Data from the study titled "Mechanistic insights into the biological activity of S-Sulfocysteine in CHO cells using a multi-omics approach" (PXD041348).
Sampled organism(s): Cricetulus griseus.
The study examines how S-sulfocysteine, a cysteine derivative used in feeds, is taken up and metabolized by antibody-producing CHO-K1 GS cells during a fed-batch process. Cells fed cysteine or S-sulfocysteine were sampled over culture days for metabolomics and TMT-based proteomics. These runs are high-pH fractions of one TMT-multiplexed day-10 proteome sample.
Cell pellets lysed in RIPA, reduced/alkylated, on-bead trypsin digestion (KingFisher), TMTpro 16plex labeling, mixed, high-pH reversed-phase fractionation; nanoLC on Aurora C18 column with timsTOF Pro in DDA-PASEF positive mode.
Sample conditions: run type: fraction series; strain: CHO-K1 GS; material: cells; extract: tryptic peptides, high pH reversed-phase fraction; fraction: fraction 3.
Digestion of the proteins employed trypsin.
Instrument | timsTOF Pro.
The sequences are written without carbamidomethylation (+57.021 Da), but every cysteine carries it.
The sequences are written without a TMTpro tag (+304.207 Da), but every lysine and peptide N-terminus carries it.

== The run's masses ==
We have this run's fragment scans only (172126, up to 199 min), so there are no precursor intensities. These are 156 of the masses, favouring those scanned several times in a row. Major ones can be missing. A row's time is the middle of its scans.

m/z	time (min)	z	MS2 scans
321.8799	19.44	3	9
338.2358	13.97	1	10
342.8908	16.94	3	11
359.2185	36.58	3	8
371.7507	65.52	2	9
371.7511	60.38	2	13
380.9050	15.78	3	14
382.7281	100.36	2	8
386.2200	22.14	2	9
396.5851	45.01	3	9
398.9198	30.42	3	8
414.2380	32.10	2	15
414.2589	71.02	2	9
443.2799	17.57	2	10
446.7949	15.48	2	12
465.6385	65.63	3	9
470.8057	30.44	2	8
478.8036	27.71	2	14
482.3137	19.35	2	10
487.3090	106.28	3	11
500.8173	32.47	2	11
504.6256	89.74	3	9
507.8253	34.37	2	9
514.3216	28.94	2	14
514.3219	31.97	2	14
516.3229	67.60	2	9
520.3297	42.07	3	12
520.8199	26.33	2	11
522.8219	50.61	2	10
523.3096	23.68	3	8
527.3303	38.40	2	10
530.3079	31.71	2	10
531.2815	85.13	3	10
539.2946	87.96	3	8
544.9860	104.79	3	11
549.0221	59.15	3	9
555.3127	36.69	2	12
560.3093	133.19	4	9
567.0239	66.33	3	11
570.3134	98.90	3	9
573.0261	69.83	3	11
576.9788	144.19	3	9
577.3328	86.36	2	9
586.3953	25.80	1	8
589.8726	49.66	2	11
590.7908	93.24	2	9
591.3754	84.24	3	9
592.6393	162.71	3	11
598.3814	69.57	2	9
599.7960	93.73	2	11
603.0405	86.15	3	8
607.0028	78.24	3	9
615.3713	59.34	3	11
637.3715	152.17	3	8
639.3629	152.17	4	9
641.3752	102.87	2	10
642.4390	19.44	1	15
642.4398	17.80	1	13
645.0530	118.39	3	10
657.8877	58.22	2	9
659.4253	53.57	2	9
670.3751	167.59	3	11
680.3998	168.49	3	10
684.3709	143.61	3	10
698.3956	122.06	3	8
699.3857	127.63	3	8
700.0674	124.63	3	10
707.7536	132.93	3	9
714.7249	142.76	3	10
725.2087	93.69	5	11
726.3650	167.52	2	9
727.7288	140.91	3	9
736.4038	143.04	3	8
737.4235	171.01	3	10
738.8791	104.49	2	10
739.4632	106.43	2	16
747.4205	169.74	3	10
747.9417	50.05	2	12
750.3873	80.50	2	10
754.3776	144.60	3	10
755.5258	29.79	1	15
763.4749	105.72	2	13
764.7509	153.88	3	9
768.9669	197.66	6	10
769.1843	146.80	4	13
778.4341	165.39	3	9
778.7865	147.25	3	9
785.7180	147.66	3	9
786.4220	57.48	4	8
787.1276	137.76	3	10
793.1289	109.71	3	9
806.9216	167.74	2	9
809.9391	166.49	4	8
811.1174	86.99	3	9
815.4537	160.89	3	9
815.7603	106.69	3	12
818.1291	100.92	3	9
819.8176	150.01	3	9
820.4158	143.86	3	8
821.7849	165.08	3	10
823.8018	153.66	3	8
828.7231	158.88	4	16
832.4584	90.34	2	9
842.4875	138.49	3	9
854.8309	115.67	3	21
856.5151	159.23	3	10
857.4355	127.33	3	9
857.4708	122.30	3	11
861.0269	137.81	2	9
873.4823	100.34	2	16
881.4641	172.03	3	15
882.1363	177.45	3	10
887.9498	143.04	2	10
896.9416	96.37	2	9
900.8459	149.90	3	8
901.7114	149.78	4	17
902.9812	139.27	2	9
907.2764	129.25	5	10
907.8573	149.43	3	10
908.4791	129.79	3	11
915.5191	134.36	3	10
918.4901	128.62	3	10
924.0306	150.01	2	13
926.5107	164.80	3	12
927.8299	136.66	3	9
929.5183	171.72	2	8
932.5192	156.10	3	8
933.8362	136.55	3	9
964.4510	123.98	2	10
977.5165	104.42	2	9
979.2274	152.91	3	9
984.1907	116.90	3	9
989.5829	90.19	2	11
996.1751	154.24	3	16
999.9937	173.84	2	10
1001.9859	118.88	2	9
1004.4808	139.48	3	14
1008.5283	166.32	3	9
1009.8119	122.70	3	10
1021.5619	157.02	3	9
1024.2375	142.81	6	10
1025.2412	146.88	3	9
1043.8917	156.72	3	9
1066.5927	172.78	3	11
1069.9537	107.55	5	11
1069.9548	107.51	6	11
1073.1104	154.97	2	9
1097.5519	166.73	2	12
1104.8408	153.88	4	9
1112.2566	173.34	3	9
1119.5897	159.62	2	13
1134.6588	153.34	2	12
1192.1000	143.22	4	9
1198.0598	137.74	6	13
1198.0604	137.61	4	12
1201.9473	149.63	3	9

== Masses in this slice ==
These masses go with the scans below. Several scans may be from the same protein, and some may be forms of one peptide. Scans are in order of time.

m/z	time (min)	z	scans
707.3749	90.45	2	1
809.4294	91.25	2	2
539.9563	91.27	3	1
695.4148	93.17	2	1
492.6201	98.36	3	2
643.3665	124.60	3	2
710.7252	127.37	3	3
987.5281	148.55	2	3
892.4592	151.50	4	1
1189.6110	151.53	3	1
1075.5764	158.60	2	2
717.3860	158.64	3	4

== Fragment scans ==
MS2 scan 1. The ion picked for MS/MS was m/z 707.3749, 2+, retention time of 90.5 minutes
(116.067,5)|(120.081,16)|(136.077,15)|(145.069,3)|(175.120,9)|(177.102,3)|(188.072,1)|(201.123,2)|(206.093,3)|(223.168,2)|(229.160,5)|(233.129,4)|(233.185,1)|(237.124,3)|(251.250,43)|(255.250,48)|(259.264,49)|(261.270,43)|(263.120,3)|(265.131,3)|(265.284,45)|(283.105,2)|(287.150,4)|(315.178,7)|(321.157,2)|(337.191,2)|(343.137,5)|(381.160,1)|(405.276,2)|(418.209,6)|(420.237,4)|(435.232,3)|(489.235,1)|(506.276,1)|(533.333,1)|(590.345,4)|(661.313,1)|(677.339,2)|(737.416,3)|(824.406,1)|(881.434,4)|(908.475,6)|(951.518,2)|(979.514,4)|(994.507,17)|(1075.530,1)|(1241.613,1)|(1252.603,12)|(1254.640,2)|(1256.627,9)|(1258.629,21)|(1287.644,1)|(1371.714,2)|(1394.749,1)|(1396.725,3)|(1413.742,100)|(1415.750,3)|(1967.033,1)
Ranking:
* DLGFNGAPYR	99%
Protein: FACT complex subunit (Supt16h, A0A8C2M120)
Fragment matches: y1+ = 175.120 | y3+ = 435.232 | y4+ = 506.276 | y6+ = 677.339 | y7+ = 824.406 | y8+ = 881.434 | y9+ = 994.507 | b1+ = 420.237 | b2+ = 533.333 | b3+ = 590.345 | b4+ = 737.416 | b6+ = 908.475 | b7+ = 979.514 | y2-NH3+ = 321.157 | y3-NH3+ = 418.209 | a7+ = 951.518 | precursor+ = 1413.742 | immonium F = 120.081 | immonium Y = 136.077

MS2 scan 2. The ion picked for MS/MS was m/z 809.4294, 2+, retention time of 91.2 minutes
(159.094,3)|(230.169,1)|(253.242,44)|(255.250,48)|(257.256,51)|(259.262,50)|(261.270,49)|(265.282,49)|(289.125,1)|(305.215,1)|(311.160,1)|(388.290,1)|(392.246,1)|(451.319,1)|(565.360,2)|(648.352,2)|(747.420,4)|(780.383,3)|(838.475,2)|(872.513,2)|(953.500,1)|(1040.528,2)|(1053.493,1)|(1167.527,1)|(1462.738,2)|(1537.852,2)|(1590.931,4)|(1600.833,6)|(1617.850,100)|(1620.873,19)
Ranking:
* SWSDCLNK	90%
Protein: FACT complex subunit (Supt16h, A0A8C2M120)
Fragment matches: y1+ = 451.319 | y2+ = 565.360 | y4+ = 838.475 | y5+ = 953.500 | y6+ = 1040.528 | b1+ = 392.246 | b4+ = 780.383 | b6+ = 1053.493 | b7+ = 1167.527 | precursor+ = 1617.850 | immonium W = 159.094 | whole tag = 305.215

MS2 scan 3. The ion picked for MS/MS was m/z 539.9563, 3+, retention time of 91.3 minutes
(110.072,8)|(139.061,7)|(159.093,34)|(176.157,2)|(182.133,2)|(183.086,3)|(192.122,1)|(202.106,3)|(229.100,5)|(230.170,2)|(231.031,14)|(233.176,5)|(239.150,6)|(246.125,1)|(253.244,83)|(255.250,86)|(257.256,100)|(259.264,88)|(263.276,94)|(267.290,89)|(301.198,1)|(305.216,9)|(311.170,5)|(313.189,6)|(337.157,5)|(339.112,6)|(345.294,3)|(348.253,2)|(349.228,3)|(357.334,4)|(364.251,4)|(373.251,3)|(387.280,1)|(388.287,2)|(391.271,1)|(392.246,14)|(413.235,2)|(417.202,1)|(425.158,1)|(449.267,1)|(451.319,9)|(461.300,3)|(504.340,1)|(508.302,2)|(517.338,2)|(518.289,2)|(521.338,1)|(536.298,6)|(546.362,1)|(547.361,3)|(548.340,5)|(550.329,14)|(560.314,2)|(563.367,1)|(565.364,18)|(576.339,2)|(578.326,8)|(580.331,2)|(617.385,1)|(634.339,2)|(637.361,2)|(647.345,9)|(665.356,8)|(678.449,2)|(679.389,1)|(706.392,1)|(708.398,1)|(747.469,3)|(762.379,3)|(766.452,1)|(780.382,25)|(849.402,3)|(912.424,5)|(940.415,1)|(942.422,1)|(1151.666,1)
Same neutral mass as scan 2, at another charge and at about the same time. The peaks in common include that scan's b1+, b4+, y1+ and y2+.
Ranking:
* SWSDCLNK	99%
Protein: FACT complex subunit (Supt16h, A0A8C2M120)
Fragment matches: y1+ = 451.319 | y2+ = 565.364 | y3+ = 678.449 | b1+ = 392.246 | b2+ = 578.326 | b3+ = 665.356 | b4+ = 780.382 | b5+ = 940.415 | y2-NH3+ = 548.340 | b2-H2O+ = 560.314 | b3-H2O+ = 647.345 | b4-H2O+ = 762.379 | a1+ = 364.251 | a2+ = 550.329 | a3+ = 637.361 | a5+ = 912.424 | immonium W = 159.093 | whole tag = 305.216

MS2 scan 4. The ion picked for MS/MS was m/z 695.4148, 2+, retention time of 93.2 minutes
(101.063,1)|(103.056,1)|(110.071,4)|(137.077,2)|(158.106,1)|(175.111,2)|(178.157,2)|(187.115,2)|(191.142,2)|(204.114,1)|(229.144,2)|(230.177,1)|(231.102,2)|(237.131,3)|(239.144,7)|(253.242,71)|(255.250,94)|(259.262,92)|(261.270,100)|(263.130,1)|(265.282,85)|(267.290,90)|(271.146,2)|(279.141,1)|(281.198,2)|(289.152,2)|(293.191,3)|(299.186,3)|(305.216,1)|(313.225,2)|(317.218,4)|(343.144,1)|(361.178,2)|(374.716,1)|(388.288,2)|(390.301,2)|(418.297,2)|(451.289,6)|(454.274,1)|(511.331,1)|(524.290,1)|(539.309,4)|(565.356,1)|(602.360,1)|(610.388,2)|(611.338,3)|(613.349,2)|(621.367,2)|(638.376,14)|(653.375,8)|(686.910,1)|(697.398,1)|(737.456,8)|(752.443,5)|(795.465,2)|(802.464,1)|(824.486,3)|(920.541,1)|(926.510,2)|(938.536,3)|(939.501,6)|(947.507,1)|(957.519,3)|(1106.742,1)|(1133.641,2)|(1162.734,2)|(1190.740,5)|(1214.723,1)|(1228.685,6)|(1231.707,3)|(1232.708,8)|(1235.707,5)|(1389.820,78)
Ranking:
* FSVVSDK	90%
Protein: FACT complex subunit (Supt16h, A0A8C2M120)
Fragment matches: y3+ = 653.375 | y4+ = 752.443 | y6+ = 938.536 | b2+ = 539.309 | b3+ = 638.376 | b4+ = 737.456 | b5+ = 824.486 | b6+ = 939.501 | y6-H2O+ = 920.541 | a3+ = 610.388 | precursor-NH3++ = 686.910 | precursor+ = 1389.820

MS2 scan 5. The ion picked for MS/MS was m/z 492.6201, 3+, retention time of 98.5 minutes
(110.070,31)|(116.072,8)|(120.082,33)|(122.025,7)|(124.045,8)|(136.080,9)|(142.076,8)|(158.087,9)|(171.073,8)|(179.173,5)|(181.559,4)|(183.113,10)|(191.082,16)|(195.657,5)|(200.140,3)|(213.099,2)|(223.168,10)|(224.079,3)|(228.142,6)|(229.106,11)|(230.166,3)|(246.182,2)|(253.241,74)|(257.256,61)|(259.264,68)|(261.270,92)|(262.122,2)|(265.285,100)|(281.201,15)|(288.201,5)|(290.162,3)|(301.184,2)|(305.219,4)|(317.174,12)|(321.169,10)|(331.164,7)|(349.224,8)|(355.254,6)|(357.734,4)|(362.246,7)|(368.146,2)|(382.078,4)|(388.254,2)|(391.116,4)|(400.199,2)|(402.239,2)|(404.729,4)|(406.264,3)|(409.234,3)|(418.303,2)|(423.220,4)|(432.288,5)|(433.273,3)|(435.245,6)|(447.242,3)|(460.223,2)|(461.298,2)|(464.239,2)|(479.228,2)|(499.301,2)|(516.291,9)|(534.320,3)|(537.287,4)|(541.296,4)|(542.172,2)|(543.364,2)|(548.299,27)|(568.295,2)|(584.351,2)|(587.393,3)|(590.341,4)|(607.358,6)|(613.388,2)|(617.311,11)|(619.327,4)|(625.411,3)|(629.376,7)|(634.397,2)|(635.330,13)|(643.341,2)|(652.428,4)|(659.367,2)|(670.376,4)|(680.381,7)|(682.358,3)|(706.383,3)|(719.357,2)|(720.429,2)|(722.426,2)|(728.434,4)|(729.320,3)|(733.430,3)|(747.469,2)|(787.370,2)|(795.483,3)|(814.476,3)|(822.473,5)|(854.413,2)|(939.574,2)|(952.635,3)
Ranking:
* QDSLVINLNR	90%
Protein: FACT complex subunit (Supt16h, A0A8C2M120)
Fragment matches: y3+ = 402.239 | y4+ = 516.291 | y5+ = 629.376 | y6+ = 728.434 | b1+ = 433.273 | b2+ = 548.299 | b3+ = 635.330 | b3-H2O+ = 617.311

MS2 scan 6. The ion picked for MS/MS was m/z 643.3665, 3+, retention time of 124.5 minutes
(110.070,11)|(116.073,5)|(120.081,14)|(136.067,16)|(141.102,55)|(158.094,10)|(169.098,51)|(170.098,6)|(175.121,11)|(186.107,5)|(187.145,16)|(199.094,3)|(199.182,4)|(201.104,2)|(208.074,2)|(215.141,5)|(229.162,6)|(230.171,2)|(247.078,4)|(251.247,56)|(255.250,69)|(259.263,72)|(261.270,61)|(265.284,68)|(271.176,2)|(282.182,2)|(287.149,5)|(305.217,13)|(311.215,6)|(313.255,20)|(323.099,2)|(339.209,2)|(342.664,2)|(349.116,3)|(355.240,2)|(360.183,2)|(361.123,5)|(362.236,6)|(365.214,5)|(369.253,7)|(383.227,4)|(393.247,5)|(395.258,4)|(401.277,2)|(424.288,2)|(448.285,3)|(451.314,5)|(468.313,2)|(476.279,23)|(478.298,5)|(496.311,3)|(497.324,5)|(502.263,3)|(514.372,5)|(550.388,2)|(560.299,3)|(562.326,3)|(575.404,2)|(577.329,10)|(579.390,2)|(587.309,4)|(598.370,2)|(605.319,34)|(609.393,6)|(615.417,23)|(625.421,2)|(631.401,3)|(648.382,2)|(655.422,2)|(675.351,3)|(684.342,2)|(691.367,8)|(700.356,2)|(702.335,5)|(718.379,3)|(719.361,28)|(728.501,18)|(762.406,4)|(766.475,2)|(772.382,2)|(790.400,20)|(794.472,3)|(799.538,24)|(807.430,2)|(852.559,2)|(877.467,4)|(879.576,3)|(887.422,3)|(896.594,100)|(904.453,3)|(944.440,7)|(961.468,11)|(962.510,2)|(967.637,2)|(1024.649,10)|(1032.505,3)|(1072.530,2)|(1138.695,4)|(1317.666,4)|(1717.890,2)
Ranking:
* GNENANGAPAITLLIR	99%
Protein: FACT complex subunit (Supt16h, A0A8C2M120)
Fragment matches: y1+ = 175.121 | y4+ = 514.372 | y5+ = 615.417 | y6+ = 728.501 | y7+ = 799.538 | y8+ = 896.594 | y9+ = 967.637 | y10+ = 1024.649 | y11+ = 1138.695 | b1+ = 362.236 | b2+ = 476.279 | b3+ = 605.319 | b4+ = 719.361 | b5+ = 790.400 | b6+ = 904.453 | b7+ = 961.468 | b8+ = 1032.505 | y1-NH3+ = 158.094 | y2-NH3+ = 271.176 | y8-NH3+ = 879.576 | b3-H2O+ = 587.309 | b4-NH3+ = 702.335 | b5-H2O+ = 772.382 | b6-NH3+ = 887.422 | b7-NH3+ = 944.440 | a2+ = 448.285 | a3+ = 577.329 | a4+ = 691.367 | a5+ = 762.406 | int. PAI = 282.182 | int. PAIT = 383.227 | int. PAITL = 496.311 | int. PAITLL = 609.393 | whole tag = 305.217

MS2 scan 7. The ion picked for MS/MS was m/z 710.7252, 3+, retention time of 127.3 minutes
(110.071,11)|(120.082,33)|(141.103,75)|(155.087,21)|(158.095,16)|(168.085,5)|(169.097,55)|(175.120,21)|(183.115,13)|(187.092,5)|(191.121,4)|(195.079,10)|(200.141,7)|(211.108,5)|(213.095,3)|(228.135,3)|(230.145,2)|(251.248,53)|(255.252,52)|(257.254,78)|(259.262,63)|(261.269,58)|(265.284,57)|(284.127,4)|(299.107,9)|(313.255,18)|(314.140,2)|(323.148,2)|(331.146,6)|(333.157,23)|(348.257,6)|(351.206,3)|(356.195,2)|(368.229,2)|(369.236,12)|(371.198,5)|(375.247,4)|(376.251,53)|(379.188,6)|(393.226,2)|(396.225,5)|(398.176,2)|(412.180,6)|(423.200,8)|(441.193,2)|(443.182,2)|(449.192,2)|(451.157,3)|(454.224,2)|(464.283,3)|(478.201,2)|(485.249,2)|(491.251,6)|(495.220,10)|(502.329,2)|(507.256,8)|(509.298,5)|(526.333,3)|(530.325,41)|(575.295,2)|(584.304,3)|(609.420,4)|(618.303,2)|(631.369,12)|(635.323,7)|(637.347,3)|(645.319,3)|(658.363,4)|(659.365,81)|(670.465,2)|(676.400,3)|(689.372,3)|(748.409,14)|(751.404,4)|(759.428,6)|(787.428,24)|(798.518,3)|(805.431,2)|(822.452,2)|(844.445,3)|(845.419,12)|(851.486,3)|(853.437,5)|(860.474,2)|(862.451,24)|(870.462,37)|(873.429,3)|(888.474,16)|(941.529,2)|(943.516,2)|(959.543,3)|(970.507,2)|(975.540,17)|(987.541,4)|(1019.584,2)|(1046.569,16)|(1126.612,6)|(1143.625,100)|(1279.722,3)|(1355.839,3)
Ranking:
* APGEQTVPALNLQNAFR	99%
Protein: FACT complex subunit (Supt16h, A0A8C2M120)
Fragment matches: y1+ = 175.120 | y3+ = 393.226 | y5+ = 635.323 | y6+ = 748.409 | y7+ = 862.451 | y8+ = 975.540 | y9+ = 1046.569 | y10+ = 1143.625 | b1+ = 376.251 | b3+ = 530.325 | b4+ = 659.365 | b5+ = 787.428 | b6+ = 888.474 | b7+ = 987.541 | y1-NH3+ = 158.095 | y5-NH3+ = 618.303 | y7-NH3+ = 845.419 | y10-NH3+ = 1126.612 | b6-H2O+ = 870.462 | b7-NH3+ = 970.507 | a1+ = 348.257 | a3+ = 502.329 | a4+ = 631.369 | a5+ = 759.428 | a6+ = 860.474 | a7+ = 959.543 | int. NAF = 333.157 | int. NLQ = 356.195 | int. PALN = 396.225 | int. PGEQ = 412.180 | immonium F = 120.082

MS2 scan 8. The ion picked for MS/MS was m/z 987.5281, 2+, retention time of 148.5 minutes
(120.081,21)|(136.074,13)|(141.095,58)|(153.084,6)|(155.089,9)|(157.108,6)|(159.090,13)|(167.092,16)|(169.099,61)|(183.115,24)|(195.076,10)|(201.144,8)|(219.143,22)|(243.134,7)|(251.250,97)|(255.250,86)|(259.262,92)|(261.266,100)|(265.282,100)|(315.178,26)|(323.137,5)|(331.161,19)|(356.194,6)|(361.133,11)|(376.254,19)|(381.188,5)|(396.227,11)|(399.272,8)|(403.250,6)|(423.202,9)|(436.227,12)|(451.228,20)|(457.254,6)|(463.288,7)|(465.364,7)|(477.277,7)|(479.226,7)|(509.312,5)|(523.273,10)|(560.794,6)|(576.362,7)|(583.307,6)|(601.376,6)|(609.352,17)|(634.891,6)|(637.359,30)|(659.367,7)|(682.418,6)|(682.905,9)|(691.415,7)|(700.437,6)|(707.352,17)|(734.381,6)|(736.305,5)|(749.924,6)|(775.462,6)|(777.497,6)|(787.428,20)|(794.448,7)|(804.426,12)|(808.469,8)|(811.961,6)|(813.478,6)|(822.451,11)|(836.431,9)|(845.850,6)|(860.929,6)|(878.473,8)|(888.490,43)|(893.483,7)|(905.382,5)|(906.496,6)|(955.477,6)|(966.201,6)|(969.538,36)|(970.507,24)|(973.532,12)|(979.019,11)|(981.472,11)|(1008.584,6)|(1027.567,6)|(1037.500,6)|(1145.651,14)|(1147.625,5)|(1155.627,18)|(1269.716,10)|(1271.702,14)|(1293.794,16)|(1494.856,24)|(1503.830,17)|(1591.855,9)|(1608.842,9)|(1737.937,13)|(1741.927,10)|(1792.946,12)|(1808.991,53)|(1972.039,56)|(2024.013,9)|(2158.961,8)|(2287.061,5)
Relative to scan 7, the neutral mass is about 156.11 Da lighter. Recurring here: scan 7's b1+, b4+, b5+ and b6+.
Ranking:
* APGEQTVPALNLQNAF	99%
Protein: FACT complex subunit (Supt16h, A0A8C2M120)
Fragment matches: y4+ = 479.226 | b1+ = 376.254 | b4+ = 659.367 | b5+ = 787.428 | b6+ = 888.490 | b9+ = 1155.627 | b14+ = 1737.937 | b15+ = 1808.991 | b7-H2O+ = 969.538 | b7-NH3+ = 970.507 | precursor-NH3++ = 979.019 | immonium F = 120.081

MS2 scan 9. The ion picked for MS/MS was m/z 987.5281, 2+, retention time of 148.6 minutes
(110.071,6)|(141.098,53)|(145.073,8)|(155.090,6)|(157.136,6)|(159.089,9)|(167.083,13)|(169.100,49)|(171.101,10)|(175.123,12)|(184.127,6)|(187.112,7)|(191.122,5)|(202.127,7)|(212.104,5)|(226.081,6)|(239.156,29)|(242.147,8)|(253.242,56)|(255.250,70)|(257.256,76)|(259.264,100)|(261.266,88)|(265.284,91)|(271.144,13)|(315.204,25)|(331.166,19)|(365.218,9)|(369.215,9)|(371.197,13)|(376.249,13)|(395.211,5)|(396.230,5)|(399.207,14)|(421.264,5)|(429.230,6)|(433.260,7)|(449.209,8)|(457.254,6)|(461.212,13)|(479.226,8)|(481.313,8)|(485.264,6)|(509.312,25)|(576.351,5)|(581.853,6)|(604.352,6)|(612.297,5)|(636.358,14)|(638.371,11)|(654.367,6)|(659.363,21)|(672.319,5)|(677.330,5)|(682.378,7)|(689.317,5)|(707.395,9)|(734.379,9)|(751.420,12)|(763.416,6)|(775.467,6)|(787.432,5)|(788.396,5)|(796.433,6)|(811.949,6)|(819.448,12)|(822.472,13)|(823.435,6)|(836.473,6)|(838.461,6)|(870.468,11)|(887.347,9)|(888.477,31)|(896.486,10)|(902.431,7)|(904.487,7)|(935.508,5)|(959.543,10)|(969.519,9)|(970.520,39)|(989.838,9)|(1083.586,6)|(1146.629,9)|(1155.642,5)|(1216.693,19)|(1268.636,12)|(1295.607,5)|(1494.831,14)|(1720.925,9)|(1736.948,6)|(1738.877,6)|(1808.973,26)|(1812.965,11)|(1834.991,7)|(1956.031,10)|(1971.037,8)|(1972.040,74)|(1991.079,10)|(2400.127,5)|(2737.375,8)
The same precursor as scan 8 and at about the same time. Shared peaks include scan 8's b1+, b4+, b5+, b6+, b9+, b15+ and y4+.
Ranking:
* APGEQTVPALNLQNAF	70%
Protein: FACT complex subunit (Supt16h, A0A8C2M120), if the peptide is right
Fragment matches: y4+ = 479.226 | y7+ = 819.448 | b1+ = 376.249 | b4+ = 659.363 | b5+ = 787.432 | b6+ = 888.477 | b9+ = 1155.642 | b15+ = 1808.973 | y4-H2O+ = 461.212 | y6-NH3+ = 689.317 | b6-H2O+ = 870.468 | b7-H2O+ = 969.519 | b7-NH3+ = 970.520 | b14-NH3+ = 1720.925

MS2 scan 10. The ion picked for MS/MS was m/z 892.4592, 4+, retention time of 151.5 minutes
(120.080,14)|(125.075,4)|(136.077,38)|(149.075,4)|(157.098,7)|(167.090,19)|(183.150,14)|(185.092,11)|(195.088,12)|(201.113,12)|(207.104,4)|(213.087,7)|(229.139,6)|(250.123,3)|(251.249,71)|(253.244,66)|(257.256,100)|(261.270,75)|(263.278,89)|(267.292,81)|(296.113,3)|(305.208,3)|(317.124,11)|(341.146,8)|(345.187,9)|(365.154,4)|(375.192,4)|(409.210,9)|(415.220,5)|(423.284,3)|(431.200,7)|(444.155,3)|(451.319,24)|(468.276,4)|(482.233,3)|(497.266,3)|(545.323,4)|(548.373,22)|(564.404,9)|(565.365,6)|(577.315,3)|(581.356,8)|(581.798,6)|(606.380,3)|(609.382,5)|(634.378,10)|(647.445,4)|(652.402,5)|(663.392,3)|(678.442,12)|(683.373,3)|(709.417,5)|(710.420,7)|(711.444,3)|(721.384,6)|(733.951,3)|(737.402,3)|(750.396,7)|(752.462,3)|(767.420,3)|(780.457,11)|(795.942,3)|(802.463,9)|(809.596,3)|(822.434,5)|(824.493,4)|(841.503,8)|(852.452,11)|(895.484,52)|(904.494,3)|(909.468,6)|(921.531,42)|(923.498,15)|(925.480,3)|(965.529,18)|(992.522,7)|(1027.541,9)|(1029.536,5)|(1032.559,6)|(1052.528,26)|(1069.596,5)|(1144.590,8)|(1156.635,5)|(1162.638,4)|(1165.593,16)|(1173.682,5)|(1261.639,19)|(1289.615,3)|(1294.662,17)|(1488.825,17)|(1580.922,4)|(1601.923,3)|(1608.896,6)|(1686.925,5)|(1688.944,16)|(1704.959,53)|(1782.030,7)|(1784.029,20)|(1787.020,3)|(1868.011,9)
Ranking:
* YLAGADPSTVEMCYPPIIQSGGNYNLK	99%
Protein: FACT complex subunit (Supt16h, A0A8C2M120)
Fragment matches: y1+ = 451.319 | y2+ = 564.404 | y3+ = 678.442 | y4+ = 841.503 | y7+ = 1069.596 | y8+ = 1156.635 | y13+ = 1704.959 | y14+ = 1868.011 | y17++ = 1144.590 | b1+ = 468.276 | b2+ = 581.356 | b3+ = 652.402 | b4+ = 709.417 | b5+ = 780.457 | b6+ = 895.484 | b7+ = 992.522 | y4-NH3+ = 824.493 | y12-NH3++ = 795.942 | y13-H2O+ = 1686.925 | b3-H2O+ = 634.378 | a5+ = 752.462 | int. GADP = 341.146 | immonium Y = 136.077
Probably co-isolated: TLDPAYPDITLPLNSDVPK [z=3] - y2+ = 548.373 | y3+ = 647.445 | b5+ = 802.463 | b6+ = 965.529 | y8+ = 1173.682

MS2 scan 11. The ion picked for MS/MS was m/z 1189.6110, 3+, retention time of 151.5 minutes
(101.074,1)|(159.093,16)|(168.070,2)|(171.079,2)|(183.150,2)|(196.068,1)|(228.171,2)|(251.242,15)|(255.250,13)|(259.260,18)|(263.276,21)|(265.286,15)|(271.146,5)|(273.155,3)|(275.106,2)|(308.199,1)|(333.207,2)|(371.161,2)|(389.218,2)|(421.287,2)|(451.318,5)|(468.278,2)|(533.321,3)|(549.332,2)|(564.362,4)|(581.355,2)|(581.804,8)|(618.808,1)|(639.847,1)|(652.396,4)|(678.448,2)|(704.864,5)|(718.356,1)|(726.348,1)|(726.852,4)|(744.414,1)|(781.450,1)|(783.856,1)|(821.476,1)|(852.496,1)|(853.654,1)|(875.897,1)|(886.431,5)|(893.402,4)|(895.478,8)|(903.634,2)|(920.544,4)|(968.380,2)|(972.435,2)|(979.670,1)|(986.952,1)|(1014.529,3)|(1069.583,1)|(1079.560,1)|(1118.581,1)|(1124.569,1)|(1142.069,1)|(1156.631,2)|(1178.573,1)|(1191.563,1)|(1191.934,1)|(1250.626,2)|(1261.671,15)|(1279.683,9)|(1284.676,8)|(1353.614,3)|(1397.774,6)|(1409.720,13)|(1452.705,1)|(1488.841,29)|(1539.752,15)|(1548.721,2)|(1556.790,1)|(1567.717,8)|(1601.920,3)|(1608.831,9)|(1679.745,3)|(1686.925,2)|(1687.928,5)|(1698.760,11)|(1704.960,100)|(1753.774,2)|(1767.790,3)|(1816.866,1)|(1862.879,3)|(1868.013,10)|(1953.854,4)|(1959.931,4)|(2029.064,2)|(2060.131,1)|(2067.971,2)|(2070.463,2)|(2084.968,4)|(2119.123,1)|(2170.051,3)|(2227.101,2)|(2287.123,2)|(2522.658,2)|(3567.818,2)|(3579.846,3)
The same neutral mass as scan 10, in a different charge state and at about the same time. The peaks in common include scan 10's b3+, b6+, y1+, y3+, y7+, y8+, y13+ and y14+.
Ranking:
* YLAGADPSTVEMCYPPIIQSGGNYNLK	99%
Protein: FACT complex subunit (Supt16h, A0A8C2M120)
Fragment matches: y1+ = 451.318 | y3+ = 678.448 | y7+ = 1069.583 | y8+ = 1156.631 | y9+ = 1284.676 | y10+ = 1397.774 | y13+ = 1704.960 | y14+ = 1868.013 | y15++ = 1014.529 | b1+ = 468.278 | b2+ = 581.355 | b3+ = 652.396 | b6+ = 895.478 | b8+ = 1079.560 | b10+ = 1279.683 | b12+ = 1539.752 | b14+ = 1862.879 | b15+ = 1959.931 | b17+ = 2170.051 | y13-H2O+ = 1686.925 | y13-NH3+ = 1687.928 | b10-H2O+ = 1261.671 | int. PPI = 308.199

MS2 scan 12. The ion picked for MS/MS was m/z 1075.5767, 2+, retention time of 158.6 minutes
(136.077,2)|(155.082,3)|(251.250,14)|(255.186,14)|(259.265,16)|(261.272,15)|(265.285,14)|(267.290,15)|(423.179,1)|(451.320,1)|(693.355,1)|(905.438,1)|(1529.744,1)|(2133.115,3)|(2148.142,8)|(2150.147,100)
Ranking:
* ICDVYNSVMDVVK	60%
Protein: FACT complex subunit (Supt16h, A0A8C2M120), if the peptide is right
Fragment matches: y1+ = 451.320 | b3+ = 693.355 | precursor+ = 2150.147 | immonium Y = 136.077

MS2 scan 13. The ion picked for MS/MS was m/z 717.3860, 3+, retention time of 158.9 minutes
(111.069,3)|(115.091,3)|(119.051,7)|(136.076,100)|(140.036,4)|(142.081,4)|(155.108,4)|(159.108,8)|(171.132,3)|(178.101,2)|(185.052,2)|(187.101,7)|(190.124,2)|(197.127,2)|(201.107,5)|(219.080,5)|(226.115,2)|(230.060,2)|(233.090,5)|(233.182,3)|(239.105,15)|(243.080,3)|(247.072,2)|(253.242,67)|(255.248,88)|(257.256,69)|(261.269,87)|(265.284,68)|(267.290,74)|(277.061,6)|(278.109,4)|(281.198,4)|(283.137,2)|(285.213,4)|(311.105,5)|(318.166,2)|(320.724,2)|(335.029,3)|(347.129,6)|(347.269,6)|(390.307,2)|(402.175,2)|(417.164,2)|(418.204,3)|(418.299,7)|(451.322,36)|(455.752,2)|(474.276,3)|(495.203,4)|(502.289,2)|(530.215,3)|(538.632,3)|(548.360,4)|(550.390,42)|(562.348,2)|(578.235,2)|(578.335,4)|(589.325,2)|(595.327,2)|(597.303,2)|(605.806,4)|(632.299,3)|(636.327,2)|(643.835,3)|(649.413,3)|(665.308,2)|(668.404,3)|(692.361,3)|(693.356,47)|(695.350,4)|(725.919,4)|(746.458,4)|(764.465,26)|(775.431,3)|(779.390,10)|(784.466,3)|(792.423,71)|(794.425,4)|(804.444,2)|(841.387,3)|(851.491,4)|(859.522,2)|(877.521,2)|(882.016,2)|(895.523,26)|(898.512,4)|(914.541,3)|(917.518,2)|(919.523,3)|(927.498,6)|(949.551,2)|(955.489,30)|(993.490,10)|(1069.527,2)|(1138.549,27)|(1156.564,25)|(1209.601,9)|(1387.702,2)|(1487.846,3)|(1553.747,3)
Ranking:
* ICDVYNSVMDVVK	99%
Protein: FACT complex subunit (Supt16h, A0A8C2M120)
Fragment matches: y1+ = 451.322 | y2+ = 550.390 | y5+ = 895.523 | b1+ = 418.299 | b2+ = 578.335 | b3+ = 693.356 | b4+ = 792.423 | b5+ = 955.489 | b6+ = 1069.527 | b7+ = 1156.564 | y5-H2O+ = 877.521 | y8-H2O++ = 589.325 | b7-H2O+ = 1138.549 | a1+ = 390.307 | a5+ = 927.498 | immonium Y = 136.076

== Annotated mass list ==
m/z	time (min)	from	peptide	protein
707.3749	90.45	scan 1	DLGFNGAPYR	Supt16h
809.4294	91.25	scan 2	SWSDCLNK	Supt16h
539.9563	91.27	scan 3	SWSDCLNK	Supt16h
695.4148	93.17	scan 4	FSVVSDK	Supt16h
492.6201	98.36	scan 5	QDSLVINLNR	Supt16h
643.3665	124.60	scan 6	GNENANGAPAITLLIR	Supt16h
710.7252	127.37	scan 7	APGEQTVPALNLQNAFR	Supt16h
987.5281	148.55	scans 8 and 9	APGEQTVPALNLQNAF	Supt16h
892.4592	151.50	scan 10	YLAGADPSTVEMCYPPIIQSGGNYNLK	Supt16h
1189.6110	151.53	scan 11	YLAGADPSTVEMCYPPIIQSGGNYNLK	Supt16h
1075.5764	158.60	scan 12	ICDVYNSVMDVVK (uncertain)	Supt16h, if the peptide is right
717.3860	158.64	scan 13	ICDVYNSVMDVVK	Supt16h

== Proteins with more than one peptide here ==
- Scans 1, 2, 3, 4, 5, 6, 7, 8, 10, 11 and 13: 9 peptides of FACT complex subunit (Supt16h, A0A8C2M120). These scans cover residues 93-108, 149-156, 230-263, 322-334, 607-623, 648-657 and 803-812 of its 1047 residues. Scans 9 and 12 may belong here too.